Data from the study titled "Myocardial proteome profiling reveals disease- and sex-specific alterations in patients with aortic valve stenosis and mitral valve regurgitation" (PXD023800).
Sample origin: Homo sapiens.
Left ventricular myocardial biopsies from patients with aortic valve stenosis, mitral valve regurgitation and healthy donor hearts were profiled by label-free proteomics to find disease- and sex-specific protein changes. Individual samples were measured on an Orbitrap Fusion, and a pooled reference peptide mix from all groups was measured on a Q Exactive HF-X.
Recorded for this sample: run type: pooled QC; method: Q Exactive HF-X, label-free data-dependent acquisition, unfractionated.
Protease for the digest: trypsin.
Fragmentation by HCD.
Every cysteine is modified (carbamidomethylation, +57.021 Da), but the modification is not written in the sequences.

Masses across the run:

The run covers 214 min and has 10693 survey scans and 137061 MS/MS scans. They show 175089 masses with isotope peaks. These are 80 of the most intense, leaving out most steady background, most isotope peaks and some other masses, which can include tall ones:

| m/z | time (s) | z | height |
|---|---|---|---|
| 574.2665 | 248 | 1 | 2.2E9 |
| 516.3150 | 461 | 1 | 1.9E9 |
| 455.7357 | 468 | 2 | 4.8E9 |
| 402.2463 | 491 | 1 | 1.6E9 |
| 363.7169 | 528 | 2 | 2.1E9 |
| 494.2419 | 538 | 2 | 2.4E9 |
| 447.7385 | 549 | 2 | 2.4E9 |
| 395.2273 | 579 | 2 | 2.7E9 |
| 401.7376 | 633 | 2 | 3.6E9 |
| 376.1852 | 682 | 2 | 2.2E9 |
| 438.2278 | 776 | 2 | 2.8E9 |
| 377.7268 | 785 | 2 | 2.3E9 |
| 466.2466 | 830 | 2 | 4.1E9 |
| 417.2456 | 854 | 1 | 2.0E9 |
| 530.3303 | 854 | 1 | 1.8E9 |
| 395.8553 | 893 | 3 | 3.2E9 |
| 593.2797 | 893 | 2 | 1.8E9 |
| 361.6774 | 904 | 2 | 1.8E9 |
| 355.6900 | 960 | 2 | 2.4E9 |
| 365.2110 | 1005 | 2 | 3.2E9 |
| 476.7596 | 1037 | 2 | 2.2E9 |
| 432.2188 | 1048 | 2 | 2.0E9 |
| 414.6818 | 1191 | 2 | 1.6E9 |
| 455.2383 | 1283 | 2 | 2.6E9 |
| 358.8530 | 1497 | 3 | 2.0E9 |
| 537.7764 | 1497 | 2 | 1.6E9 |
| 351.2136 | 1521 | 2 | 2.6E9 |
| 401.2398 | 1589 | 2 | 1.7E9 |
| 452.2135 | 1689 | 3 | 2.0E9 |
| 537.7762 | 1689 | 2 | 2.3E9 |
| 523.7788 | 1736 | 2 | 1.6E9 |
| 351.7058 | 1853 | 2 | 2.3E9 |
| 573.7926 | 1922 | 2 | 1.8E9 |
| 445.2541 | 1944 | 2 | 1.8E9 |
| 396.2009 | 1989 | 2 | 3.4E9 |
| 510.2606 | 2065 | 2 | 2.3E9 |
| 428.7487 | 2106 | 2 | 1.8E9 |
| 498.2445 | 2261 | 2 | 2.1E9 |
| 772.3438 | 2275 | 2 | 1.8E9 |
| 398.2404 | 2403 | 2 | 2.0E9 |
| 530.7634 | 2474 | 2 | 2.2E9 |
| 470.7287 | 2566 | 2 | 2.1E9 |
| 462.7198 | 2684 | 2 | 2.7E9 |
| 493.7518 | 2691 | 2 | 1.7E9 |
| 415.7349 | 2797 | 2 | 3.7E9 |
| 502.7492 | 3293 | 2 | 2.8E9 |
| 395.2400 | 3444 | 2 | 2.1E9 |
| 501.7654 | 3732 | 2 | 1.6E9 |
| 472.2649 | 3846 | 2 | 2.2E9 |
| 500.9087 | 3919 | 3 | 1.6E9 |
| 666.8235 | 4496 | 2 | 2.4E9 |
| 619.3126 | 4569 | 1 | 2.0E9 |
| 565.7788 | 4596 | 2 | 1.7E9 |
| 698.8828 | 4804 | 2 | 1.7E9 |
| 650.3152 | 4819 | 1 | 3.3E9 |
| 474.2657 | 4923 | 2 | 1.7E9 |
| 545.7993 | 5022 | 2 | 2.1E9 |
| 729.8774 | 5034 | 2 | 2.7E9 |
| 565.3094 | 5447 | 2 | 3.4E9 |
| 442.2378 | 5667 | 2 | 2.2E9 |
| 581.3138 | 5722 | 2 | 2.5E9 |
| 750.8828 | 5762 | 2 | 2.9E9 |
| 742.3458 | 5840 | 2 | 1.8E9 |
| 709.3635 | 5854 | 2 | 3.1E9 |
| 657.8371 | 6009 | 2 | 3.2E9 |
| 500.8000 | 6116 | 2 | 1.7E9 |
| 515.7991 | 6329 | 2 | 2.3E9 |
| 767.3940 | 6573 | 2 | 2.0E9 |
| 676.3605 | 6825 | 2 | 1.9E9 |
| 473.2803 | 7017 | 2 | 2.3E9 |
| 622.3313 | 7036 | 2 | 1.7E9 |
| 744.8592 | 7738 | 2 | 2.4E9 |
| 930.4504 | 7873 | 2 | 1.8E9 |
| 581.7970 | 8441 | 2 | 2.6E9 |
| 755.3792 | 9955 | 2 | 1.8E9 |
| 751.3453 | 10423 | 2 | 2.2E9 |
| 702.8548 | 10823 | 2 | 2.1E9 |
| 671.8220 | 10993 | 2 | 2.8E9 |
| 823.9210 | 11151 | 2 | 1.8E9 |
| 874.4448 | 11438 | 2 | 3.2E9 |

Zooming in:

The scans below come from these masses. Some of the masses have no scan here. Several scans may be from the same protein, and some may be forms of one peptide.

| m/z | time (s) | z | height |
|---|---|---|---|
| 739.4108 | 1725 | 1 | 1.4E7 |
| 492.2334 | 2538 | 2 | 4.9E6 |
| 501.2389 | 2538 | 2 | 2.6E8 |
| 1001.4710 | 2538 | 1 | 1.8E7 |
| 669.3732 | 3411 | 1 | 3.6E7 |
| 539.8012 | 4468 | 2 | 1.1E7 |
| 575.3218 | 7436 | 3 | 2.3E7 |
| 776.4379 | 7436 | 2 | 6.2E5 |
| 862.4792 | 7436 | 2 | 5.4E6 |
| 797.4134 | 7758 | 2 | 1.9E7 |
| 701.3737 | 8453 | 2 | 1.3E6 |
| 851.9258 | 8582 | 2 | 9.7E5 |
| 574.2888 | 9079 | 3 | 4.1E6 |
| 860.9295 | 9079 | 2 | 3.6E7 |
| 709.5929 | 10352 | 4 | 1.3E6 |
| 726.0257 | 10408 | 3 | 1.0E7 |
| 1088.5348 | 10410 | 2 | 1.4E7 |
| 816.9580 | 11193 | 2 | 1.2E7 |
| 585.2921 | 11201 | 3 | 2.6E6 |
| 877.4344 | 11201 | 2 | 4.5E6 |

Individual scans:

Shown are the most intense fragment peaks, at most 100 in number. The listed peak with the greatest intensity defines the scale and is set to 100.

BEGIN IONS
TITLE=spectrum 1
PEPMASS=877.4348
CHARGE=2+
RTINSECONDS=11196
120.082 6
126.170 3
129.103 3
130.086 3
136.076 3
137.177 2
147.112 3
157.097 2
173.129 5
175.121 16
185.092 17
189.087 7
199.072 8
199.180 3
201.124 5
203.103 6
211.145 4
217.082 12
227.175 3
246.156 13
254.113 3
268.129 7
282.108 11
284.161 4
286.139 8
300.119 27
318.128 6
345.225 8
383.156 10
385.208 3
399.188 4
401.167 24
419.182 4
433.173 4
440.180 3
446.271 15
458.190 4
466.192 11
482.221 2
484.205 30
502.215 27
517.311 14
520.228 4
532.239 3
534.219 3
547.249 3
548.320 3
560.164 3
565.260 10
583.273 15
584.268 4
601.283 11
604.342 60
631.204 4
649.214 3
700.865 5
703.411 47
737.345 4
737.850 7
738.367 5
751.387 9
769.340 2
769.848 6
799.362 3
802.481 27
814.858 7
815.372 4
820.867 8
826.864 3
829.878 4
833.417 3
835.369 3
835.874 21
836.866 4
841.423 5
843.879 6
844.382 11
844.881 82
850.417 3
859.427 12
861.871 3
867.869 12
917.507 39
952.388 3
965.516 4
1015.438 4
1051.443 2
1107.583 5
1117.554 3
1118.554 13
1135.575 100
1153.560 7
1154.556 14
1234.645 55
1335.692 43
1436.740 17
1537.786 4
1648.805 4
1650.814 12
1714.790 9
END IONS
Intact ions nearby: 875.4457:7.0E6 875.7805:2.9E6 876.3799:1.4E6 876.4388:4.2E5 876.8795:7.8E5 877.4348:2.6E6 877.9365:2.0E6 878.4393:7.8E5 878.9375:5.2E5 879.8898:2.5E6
Leading candidate: DTTTTVW[Dioxidation]DVVSATVAR (90%)
Protein: Titin (TTN, Q8WZ42)
Ions assigned: int(TV-CO) = 173.129; y1 = 175.121; int(TT-H2O) = 185.092; a2 = 189.087; b2-H2O = 199.072; int(TV) = 201.124; int(TT) = 203.103; b2 = 217.082; y2 = 246.156; b3-H2O = 300.119; b3 = 318.128; y3 = 345.225; b4-H2O = 401.167; b4 = 419.182; int(VW[Dioxidation]D) = 433.173; y4 = 446.271; b5-H2O = 502.215; y5 = 517.311; b5 = 520.228; int(VW[Dioxidation]DV) = 532.239; int(TVW[Dioxidation]D) = 534.219; b6-H2O = 601.283; y6 = 604.342; y7 = 703.411; y8 = 802.481; y9 = 917.507; b8 = 952.388; y10-H2O = 1117.554; y10-NH3 = 1118.554; y10 = 1135.575; y11 = 1234.645; y12 = 1335.692; y13 = 1436.740; y14 = 1537.786

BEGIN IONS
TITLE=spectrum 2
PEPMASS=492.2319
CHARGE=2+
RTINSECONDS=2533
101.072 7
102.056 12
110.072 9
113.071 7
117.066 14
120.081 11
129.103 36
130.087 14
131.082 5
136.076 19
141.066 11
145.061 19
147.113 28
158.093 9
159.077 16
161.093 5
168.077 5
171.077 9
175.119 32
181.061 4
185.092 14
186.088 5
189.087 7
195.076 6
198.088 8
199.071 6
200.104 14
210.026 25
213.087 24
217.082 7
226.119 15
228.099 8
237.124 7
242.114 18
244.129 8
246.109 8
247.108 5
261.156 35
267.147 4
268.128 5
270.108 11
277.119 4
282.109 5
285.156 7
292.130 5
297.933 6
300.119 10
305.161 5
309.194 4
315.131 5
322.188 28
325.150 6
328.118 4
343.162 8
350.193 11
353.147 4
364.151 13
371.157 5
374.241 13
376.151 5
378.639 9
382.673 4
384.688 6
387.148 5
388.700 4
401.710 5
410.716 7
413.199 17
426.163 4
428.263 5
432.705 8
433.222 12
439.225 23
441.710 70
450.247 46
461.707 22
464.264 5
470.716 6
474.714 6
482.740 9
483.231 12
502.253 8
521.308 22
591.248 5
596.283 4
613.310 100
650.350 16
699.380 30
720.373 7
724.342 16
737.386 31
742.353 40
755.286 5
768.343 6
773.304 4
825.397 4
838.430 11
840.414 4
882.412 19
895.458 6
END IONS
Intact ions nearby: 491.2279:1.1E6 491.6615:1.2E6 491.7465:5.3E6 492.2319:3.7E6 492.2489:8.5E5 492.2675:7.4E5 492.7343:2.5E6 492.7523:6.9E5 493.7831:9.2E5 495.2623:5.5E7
Leading candidate: TGT[Dehydrated]EYQFR (80%); TGTE[Dehydrated]YQFR (10%)
Protein: Titin (TTN, Q8WZ42)
Ions assigned (top candidate): immonium Q = 101.072; immonium E = 102.056; immonium F = 120.081; a2 = 131.082; immonium Y = 136.076; b2-H2O = 141.066; y1-NH3 = 158.093; b2 = 159.077; y1 = 175.119; b3 = 242.114; int(GT[Dehydrated]E) = 270.108; y2-NH3 = 305.161; y2 = 322.188; a4 = 343.162; b4-H2O = 353.147; b4 = 371.157; int(T[Dehydrated]EY) = 376.151; y6²⁺ = 413.199; y7-H2O²⁺ = 432.705; y3-NH3 = 433.222; y7²⁺ = 441.710; y3 = 450.247; prec-H2O²⁺ = 483.231; y4-NH3 = 596.283; y4 = 613.310; y5-H2O = 724.342; y5 = 742.353; y6 = 825.397; y7 = 882.412

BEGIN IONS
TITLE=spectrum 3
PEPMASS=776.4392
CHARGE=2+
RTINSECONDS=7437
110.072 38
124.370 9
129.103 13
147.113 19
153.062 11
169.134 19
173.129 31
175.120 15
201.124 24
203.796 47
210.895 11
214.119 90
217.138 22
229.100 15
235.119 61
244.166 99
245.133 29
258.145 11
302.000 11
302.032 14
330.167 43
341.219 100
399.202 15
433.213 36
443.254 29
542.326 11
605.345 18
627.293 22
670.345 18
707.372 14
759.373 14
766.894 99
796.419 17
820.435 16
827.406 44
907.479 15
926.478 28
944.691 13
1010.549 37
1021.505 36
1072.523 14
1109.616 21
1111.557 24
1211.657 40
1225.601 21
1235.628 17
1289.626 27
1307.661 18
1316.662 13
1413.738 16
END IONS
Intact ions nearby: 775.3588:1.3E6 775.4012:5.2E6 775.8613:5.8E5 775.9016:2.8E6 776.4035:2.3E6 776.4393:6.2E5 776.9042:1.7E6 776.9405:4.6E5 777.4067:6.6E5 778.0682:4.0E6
Leading candidate: SIEIVTLDKPDPPK (99%)
Protein: Titin (TTN, Q8WZ42)
Ions assigned: y1-H2O = 129.103; y1 = 147.113; a2 = 173.129; b2 = 201.124; y2 = 244.166; b3 = 330.167; y3 = 341.219; b4 = 443.254; b5 = 542.326; y7 = 796.419; y9 = 1010.549; y10 = 1109.616; b11 = 1211.657

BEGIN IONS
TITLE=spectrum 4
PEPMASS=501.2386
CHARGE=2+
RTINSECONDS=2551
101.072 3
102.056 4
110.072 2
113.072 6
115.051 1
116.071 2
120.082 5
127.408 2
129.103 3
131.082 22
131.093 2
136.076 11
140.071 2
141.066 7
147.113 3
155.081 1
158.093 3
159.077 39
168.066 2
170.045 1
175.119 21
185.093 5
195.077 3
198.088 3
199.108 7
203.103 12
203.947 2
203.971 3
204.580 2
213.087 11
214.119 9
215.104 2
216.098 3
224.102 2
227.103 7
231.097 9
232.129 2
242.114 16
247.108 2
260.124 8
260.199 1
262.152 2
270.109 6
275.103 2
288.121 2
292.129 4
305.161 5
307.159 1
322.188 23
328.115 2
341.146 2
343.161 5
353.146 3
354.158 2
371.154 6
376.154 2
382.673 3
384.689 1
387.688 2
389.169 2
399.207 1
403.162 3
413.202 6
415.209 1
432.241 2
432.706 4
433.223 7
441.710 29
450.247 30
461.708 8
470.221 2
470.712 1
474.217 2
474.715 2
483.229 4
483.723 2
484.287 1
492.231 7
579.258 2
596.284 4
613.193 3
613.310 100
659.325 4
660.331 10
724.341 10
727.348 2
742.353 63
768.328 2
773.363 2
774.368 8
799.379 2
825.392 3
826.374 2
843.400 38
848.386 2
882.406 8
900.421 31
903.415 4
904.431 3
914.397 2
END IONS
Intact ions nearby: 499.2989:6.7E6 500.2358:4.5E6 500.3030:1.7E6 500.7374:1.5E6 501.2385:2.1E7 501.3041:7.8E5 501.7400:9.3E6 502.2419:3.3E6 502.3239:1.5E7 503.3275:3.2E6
Leading candidate: TGTEYQFR (99%)
Protein: Titin (TTN, Q8WZ42)
Ions assigned: immonium Q = 101.072; immonium E = 102.056; immonium F = 120.082; a2 = 131.082; immonium Y = 136.076; b2-H2O = 141.066; y1-NH3 = 158.093; b2 = 159.077; y1 = 175.119; int(TE-CO) = 203.103; int(TE-H2O) = 213.087; int(TE) = 231.097; a3 = 232.129; b3-H2O = 242.114; b3 = 260.124; int(GTE-H2O) = 270.109; int(GTE) = 288.121; int(YQ) = 292.129; y2-NH3 = 305.161; y4²⁺ = 307.159; y2 = 322.188; b4-H2O = 371.154; b4 = 389.169; y6-H2O²⁺ = 413.202; y3-NH3 = 433.223; y7-H2O²⁺ = 441.710; y3 = 450.247; prec-H2O²⁺ = 492.231; y4-NH3 = 596.284; y4 = 613.310; y5-H2O = 724.341; y5 = 742.353; y6-H2O = 825.392; y6-NH3 = 826.374; y6 = 843.400; y7-H2O = 882.406; y7 = 900.421

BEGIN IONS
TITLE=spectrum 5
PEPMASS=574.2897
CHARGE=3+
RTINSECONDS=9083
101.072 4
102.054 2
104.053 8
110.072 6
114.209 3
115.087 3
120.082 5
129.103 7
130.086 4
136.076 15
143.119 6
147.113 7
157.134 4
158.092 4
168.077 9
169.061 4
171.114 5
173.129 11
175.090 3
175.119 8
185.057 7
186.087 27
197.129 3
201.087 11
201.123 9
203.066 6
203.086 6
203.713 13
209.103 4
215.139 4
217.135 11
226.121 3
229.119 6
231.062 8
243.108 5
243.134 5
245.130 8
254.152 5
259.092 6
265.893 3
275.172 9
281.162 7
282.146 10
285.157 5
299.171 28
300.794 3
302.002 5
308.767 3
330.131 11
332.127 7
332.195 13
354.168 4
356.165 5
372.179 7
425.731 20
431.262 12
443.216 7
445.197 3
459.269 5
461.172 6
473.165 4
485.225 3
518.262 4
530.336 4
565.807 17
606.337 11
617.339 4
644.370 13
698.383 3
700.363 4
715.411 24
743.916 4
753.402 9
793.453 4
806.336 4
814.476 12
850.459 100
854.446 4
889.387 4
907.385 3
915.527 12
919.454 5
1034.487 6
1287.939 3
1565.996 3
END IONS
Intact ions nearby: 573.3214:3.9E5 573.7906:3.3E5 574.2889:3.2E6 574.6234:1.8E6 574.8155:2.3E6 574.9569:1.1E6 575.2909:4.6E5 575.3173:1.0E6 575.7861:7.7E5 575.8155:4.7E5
Leading candidate: DDGGQYGITVANVVGQK (99%)
Protein: Titin (TTN, Q8WZ42)
Ions assigned: immonium Q = 101.072; y1-H2O = 129.103; y1-NH3 = 130.086; immonium Y = 136.076; y1 = 147.113; a2 = 203.066; b2 = 231.062; int(GGQ) = 243.108; y2 = 275.172; int(VAN) = 285.157; y3 = 332.195; y4 = 431.262; b5 = 473.165; y5 = 530.336; y6 = 644.370; y7-NH3 = 698.383; y7 = 715.411; b8 = 806.336; y8 = 814.476; b9 = 907.385; y9 = 915.527

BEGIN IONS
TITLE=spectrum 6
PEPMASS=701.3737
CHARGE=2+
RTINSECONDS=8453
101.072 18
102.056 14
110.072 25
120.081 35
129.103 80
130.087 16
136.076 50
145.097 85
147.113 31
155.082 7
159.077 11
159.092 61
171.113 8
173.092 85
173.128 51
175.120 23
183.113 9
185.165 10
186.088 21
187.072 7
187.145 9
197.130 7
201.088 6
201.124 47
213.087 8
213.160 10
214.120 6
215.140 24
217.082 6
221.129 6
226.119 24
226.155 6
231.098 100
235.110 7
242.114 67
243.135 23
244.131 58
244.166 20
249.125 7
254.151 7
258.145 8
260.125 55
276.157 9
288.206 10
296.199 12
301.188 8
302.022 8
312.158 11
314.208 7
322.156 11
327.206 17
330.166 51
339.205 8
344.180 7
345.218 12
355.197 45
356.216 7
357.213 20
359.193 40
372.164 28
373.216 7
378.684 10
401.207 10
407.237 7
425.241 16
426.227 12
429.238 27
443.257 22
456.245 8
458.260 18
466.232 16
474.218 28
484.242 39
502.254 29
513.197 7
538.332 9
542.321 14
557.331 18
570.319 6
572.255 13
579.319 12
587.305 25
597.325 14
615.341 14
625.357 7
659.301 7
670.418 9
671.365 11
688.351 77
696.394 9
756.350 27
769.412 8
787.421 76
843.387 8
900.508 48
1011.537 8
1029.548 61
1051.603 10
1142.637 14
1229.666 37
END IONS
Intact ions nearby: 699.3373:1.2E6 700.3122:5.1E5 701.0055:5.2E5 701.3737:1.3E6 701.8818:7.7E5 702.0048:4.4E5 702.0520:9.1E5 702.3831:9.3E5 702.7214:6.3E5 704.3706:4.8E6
Leading candidate: TASIEIVTLDKPD (90%)
Protein: Titin (TTN, Q8WZ42)
Ions assigned: immonium E = 102.056; a2 = 145.097; b2-H2O = 155.082; int(AS) = 159.077; b2 = 173.092; int(SI-CO) = 173.128; int(SI-H2O) = 183.113; int(IV-CO) = 185.165; int(TL-CO) = 187.145; int(TL-H2O) = 197.130; int(SI) = 201.124; y2-H2O = 213.087; int(IV) = 213.160; int(TL) = 215.140; int(KP) = 226.155; y2 = 231.098; b3-H2O = 242.114; int(IE) = 243.135; int(DK) = 244.131; b3 = 260.125; int(IVT-H2O) = 296.199; int(SIE-H2O) = 312.158; int(IVT) = 314.208; int(SIE) = 330.166; b4-H2O = 355.197; int(IEI) = 356.216; int(LDK) = 357.213; y3 = 359.193; int(ASIE) = 401.207; int(VTLD) = 429.238; int(TLDK) = 458.260; y4 = 474.218; b5-H2O = 484.242; b5 = 502.254; y5 = 587.305; b6-H2O = 597.325; b6 = 615.341; y6 = 688.351; b7-H2O = 696.394; y7-H2O = 769.412; y7 = 787.421; y8 = 900.508; y9-H2O = 1011.537; y9 = 1029.548; y10 = 1142.637; y11 = 1229.666

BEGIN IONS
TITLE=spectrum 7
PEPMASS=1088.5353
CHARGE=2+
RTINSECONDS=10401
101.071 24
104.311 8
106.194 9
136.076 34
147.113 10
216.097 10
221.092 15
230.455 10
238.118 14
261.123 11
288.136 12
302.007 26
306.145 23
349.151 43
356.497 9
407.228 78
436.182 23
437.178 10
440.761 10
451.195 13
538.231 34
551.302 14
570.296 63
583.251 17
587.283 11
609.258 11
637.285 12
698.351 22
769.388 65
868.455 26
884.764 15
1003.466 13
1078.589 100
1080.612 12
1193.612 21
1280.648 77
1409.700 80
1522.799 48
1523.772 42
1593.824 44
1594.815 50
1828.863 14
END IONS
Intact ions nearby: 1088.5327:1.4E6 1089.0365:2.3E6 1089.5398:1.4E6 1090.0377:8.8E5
Leading candidate: YGQSFALESDPIVAQYPYK (99%)
Protein: Titin (TTN, Q8WZ42)
Ions assigned: immonium Q = 101.071; immonium Y = 136.076; y1 = 147.113; int(QS) = 216.097; b2 = 221.092; int(YP) = 261.123; int(SFA-H2O) = 288.136; int(SFA) = 306.145; b3 = 349.151; y3 = 407.228; b4 = 436.182; y4 = 570.296; b5 = 583.251; y5 = 698.351; y6 = 769.388; y7 = 868.455; y9 = 1078.589; y10 = 1193.612; y11 = 1280.648; y12 = 1409.700; y13 = 1522.799; y14 = 1593.824; y14 M+1 = 1594.815

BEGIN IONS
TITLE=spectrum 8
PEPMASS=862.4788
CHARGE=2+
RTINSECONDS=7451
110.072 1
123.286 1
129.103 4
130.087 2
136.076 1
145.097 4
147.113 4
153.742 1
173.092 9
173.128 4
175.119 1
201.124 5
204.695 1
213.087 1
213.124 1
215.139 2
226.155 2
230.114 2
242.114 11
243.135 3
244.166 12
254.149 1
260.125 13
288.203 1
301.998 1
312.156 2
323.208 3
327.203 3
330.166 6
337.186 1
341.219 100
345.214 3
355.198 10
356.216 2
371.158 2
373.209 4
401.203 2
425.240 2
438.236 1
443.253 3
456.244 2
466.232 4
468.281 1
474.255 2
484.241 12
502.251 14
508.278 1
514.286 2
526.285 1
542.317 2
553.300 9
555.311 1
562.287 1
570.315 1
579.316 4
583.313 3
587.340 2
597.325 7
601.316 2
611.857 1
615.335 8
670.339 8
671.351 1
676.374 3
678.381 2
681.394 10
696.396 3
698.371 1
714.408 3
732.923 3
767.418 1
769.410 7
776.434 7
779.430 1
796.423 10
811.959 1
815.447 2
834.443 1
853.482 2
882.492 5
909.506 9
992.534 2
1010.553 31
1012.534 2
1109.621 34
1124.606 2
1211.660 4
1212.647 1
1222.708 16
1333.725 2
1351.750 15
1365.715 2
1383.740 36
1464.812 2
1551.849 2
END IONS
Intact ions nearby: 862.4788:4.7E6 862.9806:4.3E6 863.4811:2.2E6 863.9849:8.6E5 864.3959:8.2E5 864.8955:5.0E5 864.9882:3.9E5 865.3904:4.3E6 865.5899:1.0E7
Relative to scan 3, the neutral mass is about 172.08 Da heavier. The two peak together, so the shorter may have broken off the longer in the ion source. Shared peaks include scan 3's y1, y2, y3, y7, y9 and y10. Shifted by that mass: that scan's b2 to 373.209 (b4 here), b3 to 502.251 (b5 here), b4 to 615.335 (b6 here), b5 to 714.408 (b7 here), b11 to 1383.740 (b13 here).
Leading candidate: TASIEIVTLDKPDPPK (99%)
Protein: Titin (TTN, Q8WZ42)
Ions assigned: y1-H2O = 129.103; y1-NH3 = 130.087; a2 = 145.097; y1 = 147.113; b2 = 173.092; int(SI-CO) = 173.128; int(SI) = 201.124; int(PD) = 213.087; int(TL) = 215.139; y2-H2O = 226.155; b3-H2O = 242.114; int(IE) = 243.135; y2 = 244.166; b3 = 260.125; int(SIE-H2O) = 312.156; y3-H2O = 323.208; int(SIE) = 330.166; y3 = 341.219; a4 = 345.214; b4-H2O = 355.198; int(IEI) = 356.216; b4 = 373.209; int(ASIE) = 401.203; y4-H2O = 438.236; int(SIEI) = 443.253; y4 = 456.244; a5 = 474.255; b5-H2O = 484.241; b5 = 502.251; y5 = 553.300; y10²⁺ = 555.311; a6 = 587.340; b6-H2O = 597.325; y11²⁺ = 611.857; b6 = 615.335; y12²⁺ = 676.374; y6 = 681.394; b7-H2O = 696.396; b7 = 714.408; y13²⁺ = 732.923; y14²⁺ = 776.434; y7 = 796.423; y15²⁺ = 811.959; b8 = 815.447; y8 = 909.506; y9-H2O = 992.534; y9 = 1010.553; y10 = 1109.621; y11 = 1222.708; y12 = 1351.750; b13 = 1383.740

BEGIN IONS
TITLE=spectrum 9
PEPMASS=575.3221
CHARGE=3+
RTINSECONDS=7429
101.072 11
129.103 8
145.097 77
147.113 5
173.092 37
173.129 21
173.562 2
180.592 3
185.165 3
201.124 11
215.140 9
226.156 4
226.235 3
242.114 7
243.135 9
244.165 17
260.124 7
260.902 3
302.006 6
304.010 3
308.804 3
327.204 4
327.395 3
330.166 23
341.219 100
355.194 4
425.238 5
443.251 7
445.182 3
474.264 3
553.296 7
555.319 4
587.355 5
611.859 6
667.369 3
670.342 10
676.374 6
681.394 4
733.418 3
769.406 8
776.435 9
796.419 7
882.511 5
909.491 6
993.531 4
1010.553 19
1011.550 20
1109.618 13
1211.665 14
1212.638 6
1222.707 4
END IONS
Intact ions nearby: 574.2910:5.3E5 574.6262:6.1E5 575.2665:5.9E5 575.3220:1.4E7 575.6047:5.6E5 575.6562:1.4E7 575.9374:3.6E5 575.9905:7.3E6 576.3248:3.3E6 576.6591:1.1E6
Same neutral mass as scan 8, at another charge and at about the same time. Recurring here: scan 8's y7, y9, y10, y10²⁺, y11, y11²⁺, y12²⁺ and y14²⁺.
Leading candidate: TASIEIVTLDKPDPPK (99%)
Protein: Titin (TTN, Q8WZ42)
Ions assigned: y1-H2O = 129.103; a2 = 145.097; y1 = 147.113; b2 = 173.092; int(SI-CO) = 173.129; int(SI) = 201.124; int(TL) = 215.140; y2-H2O = 226.156; b3-H2O = 242.114; int(IE) = 243.135; y2 = 244.165; b3 = 260.124; int(SIE) = 330.166; y3 = 341.219; b4-H2O = 355.194; int(SIEI) = 443.251; y5 = 553.296; y10²⁺ = 555.319; y11²⁺ = 611.859; y12-H2O²⁺ = 667.369; y12²⁺ = 676.374; y6 = 681.394; y14²⁺ = 776.435; y7 = 796.419; y9-NH3 = 993.531; y9 = 1010.553; y9 M+1 = 1011.550; y10 = 1109.618; y11 = 1222.707

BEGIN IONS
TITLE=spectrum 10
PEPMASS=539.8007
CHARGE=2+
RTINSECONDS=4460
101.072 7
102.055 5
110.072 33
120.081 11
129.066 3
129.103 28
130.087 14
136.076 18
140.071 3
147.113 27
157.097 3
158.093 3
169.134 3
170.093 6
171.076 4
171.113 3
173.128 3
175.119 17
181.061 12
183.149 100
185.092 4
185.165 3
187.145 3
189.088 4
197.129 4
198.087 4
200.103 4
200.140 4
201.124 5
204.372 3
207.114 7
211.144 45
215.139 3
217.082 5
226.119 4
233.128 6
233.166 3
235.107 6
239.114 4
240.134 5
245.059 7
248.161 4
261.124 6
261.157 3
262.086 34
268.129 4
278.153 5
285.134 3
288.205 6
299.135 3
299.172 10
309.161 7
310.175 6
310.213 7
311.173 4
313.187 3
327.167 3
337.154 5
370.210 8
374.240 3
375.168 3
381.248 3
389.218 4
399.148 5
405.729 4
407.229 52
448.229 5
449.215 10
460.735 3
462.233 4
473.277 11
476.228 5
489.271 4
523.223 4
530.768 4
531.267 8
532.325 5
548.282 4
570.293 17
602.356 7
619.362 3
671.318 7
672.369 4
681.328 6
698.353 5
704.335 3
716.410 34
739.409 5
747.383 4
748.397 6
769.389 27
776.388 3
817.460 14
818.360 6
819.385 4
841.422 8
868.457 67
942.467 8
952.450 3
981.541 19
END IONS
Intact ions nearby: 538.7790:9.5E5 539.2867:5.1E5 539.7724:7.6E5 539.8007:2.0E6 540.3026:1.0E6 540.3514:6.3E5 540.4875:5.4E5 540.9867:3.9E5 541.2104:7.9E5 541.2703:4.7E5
Compared with scan 7, the neutral mass is about 1097.47 Da lighter. Shared peaks include scan 7's y1, y3, y4, y5, y6 and y7.
Leading candidate: PIVAQYPYK (99%)
Protein: Titin (TTN, Q8WZ42)
Ions assigned: immonium Q = 101.072; y1-H2O = 129.103; y1-NH3 = 130.087; immonium Y = 136.076; y1 = 147.113; int(VA) = 171.113; a2 = 183.149; int(AQ) = 200.103; b2 = 211.144; int(YP-CO) = 233.128; int(YP) = 261.124; int(VAQ) = 299.172; y2 = 310.175; b3 = 310.213; b4 = 381.248; y3-H2O = 389.218; y3 = 407.229; int(VAQY) = 462.233; y4 = 570.293; b6 = 672.369; y5-NH3 = 681.328; y5 = 698.353; y6 = 769.389; y7 = 868.457; y8 = 981.541

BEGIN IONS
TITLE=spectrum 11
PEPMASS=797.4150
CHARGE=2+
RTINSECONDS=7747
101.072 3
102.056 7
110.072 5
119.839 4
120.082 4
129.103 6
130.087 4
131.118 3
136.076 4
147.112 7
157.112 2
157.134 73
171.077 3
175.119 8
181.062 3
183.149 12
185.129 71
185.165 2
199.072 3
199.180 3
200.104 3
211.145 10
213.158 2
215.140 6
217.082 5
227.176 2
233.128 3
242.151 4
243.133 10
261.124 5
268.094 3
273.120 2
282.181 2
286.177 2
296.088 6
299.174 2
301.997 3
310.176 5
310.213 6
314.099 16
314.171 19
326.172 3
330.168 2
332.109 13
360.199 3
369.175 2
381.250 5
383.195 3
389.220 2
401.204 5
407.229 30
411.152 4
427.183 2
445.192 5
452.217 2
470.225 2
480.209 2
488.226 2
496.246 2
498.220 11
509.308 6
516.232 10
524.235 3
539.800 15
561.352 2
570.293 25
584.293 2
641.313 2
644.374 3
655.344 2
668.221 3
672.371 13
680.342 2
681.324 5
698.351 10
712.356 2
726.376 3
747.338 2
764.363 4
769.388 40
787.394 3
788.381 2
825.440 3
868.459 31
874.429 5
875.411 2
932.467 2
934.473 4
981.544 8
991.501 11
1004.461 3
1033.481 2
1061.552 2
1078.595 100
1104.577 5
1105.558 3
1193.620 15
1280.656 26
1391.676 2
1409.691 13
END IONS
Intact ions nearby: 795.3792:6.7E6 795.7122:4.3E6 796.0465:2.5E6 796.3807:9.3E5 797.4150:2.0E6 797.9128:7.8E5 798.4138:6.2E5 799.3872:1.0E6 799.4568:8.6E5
Relative to scan 10, the neutral mass is about 515.23 Da heavier. Recurring here: scan 10's y1, y2, y3, y4, y5, y6, y7 and y8. Moved by the same mass: that scan's b2 to 726.376 (b7 here), b3 to 825.440 (b8 here).
Leading candidate: ALESDPIVAQYPYK (99%)
Protein: Titin (TTN, Q8WZ42)
Ions assigned: immonium Q = 101.072; immonium E = 102.056; y1-H2O = 129.103; y1-NH3 = 130.087; immonium Y = 136.076; y1 = 147.112; a2 = 157.134; int(PI-CO) = 183.149; b2 = 185.129; int(IV-CO) = 185.165; int(ES-H2O) = 199.072; int(AQ) = 200.104; int(PI) = 211.145; int(IV) = 213.158; int(LE-CO) = 215.140; int(ES) = 217.082; int(YP-CO) = 233.128; int(LE) = 243.133; int(YP) = 261.124; a3 = 286.177; int(VAQ) = 299.174; y2 = 310.176; int(PIV) = 310.213; int(ESD-H2O) = 314.099; b3 = 314.171; int(DPI) = 326.172; int(LES) = 330.168; int(ESD) = 332.109; int(PIVA) = 381.250; b4-H2O = 383.195; y3-H2O = 389.220; b4 = 401.204; y3 = 407.229; int(LESD) = 445.192; b5-H2O = 498.220; int(PIVAQ) = 509.308; b5 = 516.232; y9²⁺ = 539.800; y4 = 570.293; int(PIVAQY) = 672.371; y5-NH3 = 681.324; y5 = 698.351; b7 = 726.376; y6 = 769.388; b8 = 825.440; y7 = 868.459; y8 = 981.544; y9 = 1078.595; y10 = 1193.620; y11 = 1280.656; y12-H2O = 1391.676; y12 = 1409.691

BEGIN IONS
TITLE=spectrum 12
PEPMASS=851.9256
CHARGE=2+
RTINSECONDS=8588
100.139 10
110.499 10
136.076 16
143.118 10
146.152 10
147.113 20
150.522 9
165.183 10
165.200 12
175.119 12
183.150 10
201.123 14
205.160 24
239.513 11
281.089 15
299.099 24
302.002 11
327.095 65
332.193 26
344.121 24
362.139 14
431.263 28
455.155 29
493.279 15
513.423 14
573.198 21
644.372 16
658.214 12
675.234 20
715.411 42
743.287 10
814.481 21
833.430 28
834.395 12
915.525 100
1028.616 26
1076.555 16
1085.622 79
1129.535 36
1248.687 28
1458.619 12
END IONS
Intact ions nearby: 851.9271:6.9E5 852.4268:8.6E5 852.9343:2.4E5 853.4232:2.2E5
Leading candidate: D[Dehydrated]DGGQYGITVANVVGQK (45%); DD[Dehydrated]GGQYGITVANVVGQK (45%)
Protein: Titin (TTN, Q8WZ42)
Ions assigned (top candidate): immonium Y = 136.076; y1 = 147.113; int(TV) = 201.123; a4 = 299.099; b4 = 327.095; y3 = 332.193; y4 = 431.263; b5 = 455.155; y6 = 644.372; b7-NH3 = 658.214; b7 = 675.234; y7 = 715.411; y8 = 814.481; y9 = 915.525; y10 = 1028.616; y11 = 1085.622; y12 = 1248.687

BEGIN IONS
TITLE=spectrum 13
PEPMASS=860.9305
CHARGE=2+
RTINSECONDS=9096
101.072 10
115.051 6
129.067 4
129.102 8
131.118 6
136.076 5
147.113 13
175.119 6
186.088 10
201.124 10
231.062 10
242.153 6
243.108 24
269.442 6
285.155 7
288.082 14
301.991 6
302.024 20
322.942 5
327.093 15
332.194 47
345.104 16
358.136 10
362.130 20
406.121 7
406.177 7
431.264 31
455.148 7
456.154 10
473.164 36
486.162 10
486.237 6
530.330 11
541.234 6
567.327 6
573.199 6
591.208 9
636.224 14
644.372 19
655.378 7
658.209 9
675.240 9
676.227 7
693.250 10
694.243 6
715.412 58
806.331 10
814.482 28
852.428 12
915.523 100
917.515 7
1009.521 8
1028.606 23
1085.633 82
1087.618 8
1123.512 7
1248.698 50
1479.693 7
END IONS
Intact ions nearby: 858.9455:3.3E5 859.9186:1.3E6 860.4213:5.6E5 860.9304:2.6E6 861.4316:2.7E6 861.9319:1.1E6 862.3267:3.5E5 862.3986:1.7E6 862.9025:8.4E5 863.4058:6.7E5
Same neutral mass as scan 5, in a different charge state and at about the same time. Recurring here: that scan's y1, y3, y4, y5, y6, y7, y8 and y9.
Leading candidate: DDGGQYGITVANVVGQK (99%)
Protein: Titin (TTN, Q8WZ42)
Ions assigned: immonium Q = 101.072; int(GG) = 115.051; y1-H2O = 129.102; immonium Y = 136.076; y1 = 147.113; int(GQ) = 186.088; int(TV) = 201.124; b2 = 231.062; int(GGQ) = 243.108; int(VAN) = 285.155; b3 = 288.082; b4-H2O = 327.093; y3 = 332.194; b4 = 345.104; int(DGGQ) = 358.136; y4 = 431.264; b5-H2O = 455.148; b5 = 473.164; y5 = 530.330; b6 = 636.224; y6 = 644.372; b7-H2O = 675.240; b7-NH3 = 676.227; b7 = 693.250; y7 = 715.412; b8 = 806.331; y8 = 814.482; y9 = 915.523; y10 = 1028.606; y11 = 1085.633; y12 = 1248.698

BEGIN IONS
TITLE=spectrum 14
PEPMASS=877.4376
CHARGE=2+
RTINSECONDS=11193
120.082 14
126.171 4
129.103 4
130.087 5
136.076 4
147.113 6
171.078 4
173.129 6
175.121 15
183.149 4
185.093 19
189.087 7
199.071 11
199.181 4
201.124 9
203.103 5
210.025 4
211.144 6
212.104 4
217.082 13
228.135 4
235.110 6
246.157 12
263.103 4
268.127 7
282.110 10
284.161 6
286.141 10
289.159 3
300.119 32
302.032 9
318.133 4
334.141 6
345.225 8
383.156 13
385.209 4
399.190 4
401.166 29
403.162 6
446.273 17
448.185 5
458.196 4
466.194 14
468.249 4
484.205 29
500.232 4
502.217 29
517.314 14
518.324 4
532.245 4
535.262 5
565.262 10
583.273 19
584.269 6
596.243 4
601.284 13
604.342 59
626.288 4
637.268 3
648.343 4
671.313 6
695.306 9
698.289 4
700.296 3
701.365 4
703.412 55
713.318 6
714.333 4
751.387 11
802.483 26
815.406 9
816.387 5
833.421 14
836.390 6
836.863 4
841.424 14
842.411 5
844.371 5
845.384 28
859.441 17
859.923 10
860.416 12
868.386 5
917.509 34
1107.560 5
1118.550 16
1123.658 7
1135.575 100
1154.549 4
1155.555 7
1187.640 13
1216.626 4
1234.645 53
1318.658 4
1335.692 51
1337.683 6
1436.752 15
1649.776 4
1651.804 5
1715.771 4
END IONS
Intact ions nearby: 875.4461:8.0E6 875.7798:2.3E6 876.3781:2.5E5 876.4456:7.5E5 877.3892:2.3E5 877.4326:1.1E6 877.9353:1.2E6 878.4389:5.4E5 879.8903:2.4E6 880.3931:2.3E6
Same precursor as scan 1 and at about the same time. The peaks in common include scan 1's y6, y7, y8, y9, y10, y11, y12 and y13.
Leading candidate: DTTTTVW[Dioxidation]DVVSATVAR (90%)
Protein: Titin (TTN, Q8WZ42)
Ions assigned: int(TV-CO) = 173.129; y1 = 175.121; int(TT-H2O) = 185.093; a2 = 189.087; b2-H2O = 199.071; int(TV) = 201.124; int(TT) = 203.103; b2 = 217.082; y2 = 246.157; b3-H2O = 300.119; b3 = 318.133; y3 = 345.225; b4-H2O = 401.166; y4 = 446.273; b5-H2O = 502.217; y5 = 517.314; int(VW[Dioxidation]DV) = 532.245; b6-H2O = 601.284; y6 = 604.342; y7 = 703.412; y8 = 802.483; y9 = 917.509; y10-NH3 = 1118.550; y10 = 1135.575; y11-H2O = 1216.626; y11 = 1234.645; y12-NH3 = 1318.658; y12 = 1335.692; y13 = 1436.752

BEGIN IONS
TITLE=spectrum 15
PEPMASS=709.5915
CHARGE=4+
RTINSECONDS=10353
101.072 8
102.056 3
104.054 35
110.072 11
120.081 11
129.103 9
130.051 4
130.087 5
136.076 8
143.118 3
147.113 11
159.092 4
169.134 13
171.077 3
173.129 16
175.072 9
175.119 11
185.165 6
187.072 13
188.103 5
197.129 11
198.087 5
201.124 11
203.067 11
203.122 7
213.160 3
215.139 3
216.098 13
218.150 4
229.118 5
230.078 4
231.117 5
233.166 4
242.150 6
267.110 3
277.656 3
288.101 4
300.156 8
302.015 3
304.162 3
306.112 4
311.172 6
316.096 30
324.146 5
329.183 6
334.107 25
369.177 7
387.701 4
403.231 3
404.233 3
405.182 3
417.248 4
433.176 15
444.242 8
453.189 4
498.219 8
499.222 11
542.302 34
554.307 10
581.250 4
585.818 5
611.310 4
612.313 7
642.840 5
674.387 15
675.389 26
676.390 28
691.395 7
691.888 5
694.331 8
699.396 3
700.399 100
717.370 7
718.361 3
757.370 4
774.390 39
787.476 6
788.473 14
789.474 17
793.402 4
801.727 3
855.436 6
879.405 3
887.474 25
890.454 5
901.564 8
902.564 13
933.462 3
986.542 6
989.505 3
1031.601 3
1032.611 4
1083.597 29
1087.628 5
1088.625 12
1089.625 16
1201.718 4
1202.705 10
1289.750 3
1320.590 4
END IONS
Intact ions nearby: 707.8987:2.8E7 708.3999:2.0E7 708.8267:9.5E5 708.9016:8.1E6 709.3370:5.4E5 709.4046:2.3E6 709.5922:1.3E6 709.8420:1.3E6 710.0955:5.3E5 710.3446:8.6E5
Leading candidate: DSMVIQWHEPVNN[Deamidated]GGSPVIGYHLER (85%); DSMVIQWHEPVN[Deamidated]NGGSPVIGYHLER (15%)
Protein: Titin (TTN, Q8WZ42)
Ions assigned (top candidate): immonium Q = 101.072; immonium E = 102.056; immonium M = 104.054; immonium H = 110.072; immonium Y = 136.076; immonium W = 159.092; a2 = 175.072; y1 = 175.119; b2 = 203.067; int(N[Deamidated]GG) = 230.078; y4²⁺ = 277.656; y2 = 304.162; a3 = 306.112; int(PVN) = 311.172; b3-H2O = 316.096; b3 = 334.107; y6²⁺ = 387.701; a4 = 405.182; y3 = 417.248; b4 = 433.176; y7²⁺ = 444.242; int(WHE) = 453.189; y9²⁺ = 542.302; y4 = 554.307; int(QWHE) = 581.250; y10²⁺ = 585.818; y12²⁺ = 642.840; y5 = 717.370; y14²⁺ = 757.370; y6 = 774.390; y21³⁺ = 801.727; y16²⁺ = 855.436; y7 = 887.474; y8 = 986.542; y9 = 1083.597

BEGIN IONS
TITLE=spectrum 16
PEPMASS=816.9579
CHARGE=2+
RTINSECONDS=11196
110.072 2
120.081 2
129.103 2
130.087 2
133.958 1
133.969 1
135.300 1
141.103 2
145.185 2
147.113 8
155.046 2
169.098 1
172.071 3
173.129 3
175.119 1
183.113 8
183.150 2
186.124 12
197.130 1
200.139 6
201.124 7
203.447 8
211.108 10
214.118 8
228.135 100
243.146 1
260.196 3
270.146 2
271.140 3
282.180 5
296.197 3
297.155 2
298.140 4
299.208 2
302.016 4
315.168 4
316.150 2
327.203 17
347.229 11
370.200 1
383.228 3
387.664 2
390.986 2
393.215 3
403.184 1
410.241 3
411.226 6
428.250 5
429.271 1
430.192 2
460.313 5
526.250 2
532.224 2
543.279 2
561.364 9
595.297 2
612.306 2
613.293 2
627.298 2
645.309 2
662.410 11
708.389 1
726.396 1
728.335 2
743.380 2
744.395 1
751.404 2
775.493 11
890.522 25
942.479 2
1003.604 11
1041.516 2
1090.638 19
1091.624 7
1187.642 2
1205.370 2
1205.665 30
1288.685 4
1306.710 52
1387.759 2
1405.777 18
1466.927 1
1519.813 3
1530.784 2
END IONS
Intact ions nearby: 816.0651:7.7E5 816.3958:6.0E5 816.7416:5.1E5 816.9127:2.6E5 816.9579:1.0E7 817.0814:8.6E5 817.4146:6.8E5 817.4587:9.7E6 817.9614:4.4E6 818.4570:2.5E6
Leading candidate: INVTDSLDLTTLSIK (99%)
Protein: Titin (TTN, Q8WZ42)
Ions assigned: y1-H2O = 129.103; y1-NH3 = 130.087; y1 = 147.113; int(VT-CO) = 173.129; int(VT-H2O) = 183.113; int(NV-CO) = 186.124; a2 = 200.139; int(VT) = 201.124; b2-NH3 = 211.108; int(NV) = 214.118; b2 = 228.135; y2 = 260.196; int(NVT-H2O) = 297.155; int(VTD-H2O) = 298.140; a3 = 299.208; int(NVT) = 315.168; int(VTD) = 316.150; b3 = 327.203; y3 = 347.229; int(VTDS) = 403.184; b4-H2O = 410.241; b4-NH3 = 411.226; b4 = 428.250; int(LTTL) = 429.271; int(NVTD) = 430.192; y4 = 460.313; b5-NH3 = 526.250; b5 = 543.279; y5 = 561.364; y6 = 662.410; y14-H2O²⁺ = 751.404; y7 = 775.493; y8 = 890.522; y9 = 1003.604; y10 = 1090.638; y11 = 1205.665; y12 = 1306.710; y13-H2O = 1387.759; y13 = 1405.777; y14 = 1519.813

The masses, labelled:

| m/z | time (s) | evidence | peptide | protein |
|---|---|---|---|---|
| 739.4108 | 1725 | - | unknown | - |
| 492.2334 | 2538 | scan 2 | TGT[Dehydrated]EYQFR (site uncertain) | TTN |
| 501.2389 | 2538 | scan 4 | TGTEYQFR | TTN |
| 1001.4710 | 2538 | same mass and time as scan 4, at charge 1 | TGTEYQFR | TTN |
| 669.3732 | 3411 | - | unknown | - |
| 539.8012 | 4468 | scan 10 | PIVAQYPYK | TTN |
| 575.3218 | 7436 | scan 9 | TASIEIVTLDKPDPPK | TTN |
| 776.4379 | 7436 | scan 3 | SIEIVTLDKPDPPK | TTN |
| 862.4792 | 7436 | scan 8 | TASIEIVTLDKPDPPK | TTN |
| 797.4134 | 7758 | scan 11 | ALESDPIVAQYPYK | TTN |
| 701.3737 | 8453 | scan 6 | TASIEIVTLDKPD | TTN |
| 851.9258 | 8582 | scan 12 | D[Dehydrated]DGGQYGITVANVVGQK (site uncertain) | TTN |
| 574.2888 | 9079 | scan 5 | DDGGQYGITVANVVGQK | TTN |
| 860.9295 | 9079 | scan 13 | DDGGQYGITVANVVGQK | TTN |
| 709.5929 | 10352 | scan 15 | DSMVIQWHEPVNN[Deamidated]GGSPVIGYHLER (site uncertain) | TTN |
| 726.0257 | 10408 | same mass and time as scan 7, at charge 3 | YGQSFALESDPIVAQYPYK | TTN |
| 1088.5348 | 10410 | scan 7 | YGQSFALESDPIVAQYPYK | TTN |
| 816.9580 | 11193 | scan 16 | INVTDSLDLTTLSIK | TTN |
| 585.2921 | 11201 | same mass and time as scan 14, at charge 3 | DTTTTVW[Dioxidation]DVVSATVAR | TTN |
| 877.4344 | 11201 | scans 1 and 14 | DTTTTVW[Dioxidation]DVVSATVAR | TTN |

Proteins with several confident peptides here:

- Scans 1, 2, 3, 4, 5, 6, 7, 8, 9, 10, 11, 12, 13, 14, 15 and 16: 11 peptides of Titin (TTN, Q8WZ42). These scans cover residues 24203-24217, 24222-24254, 24291-24306, 24316-24323, 24330-24348 and 24364-24388 of its 34350 residues.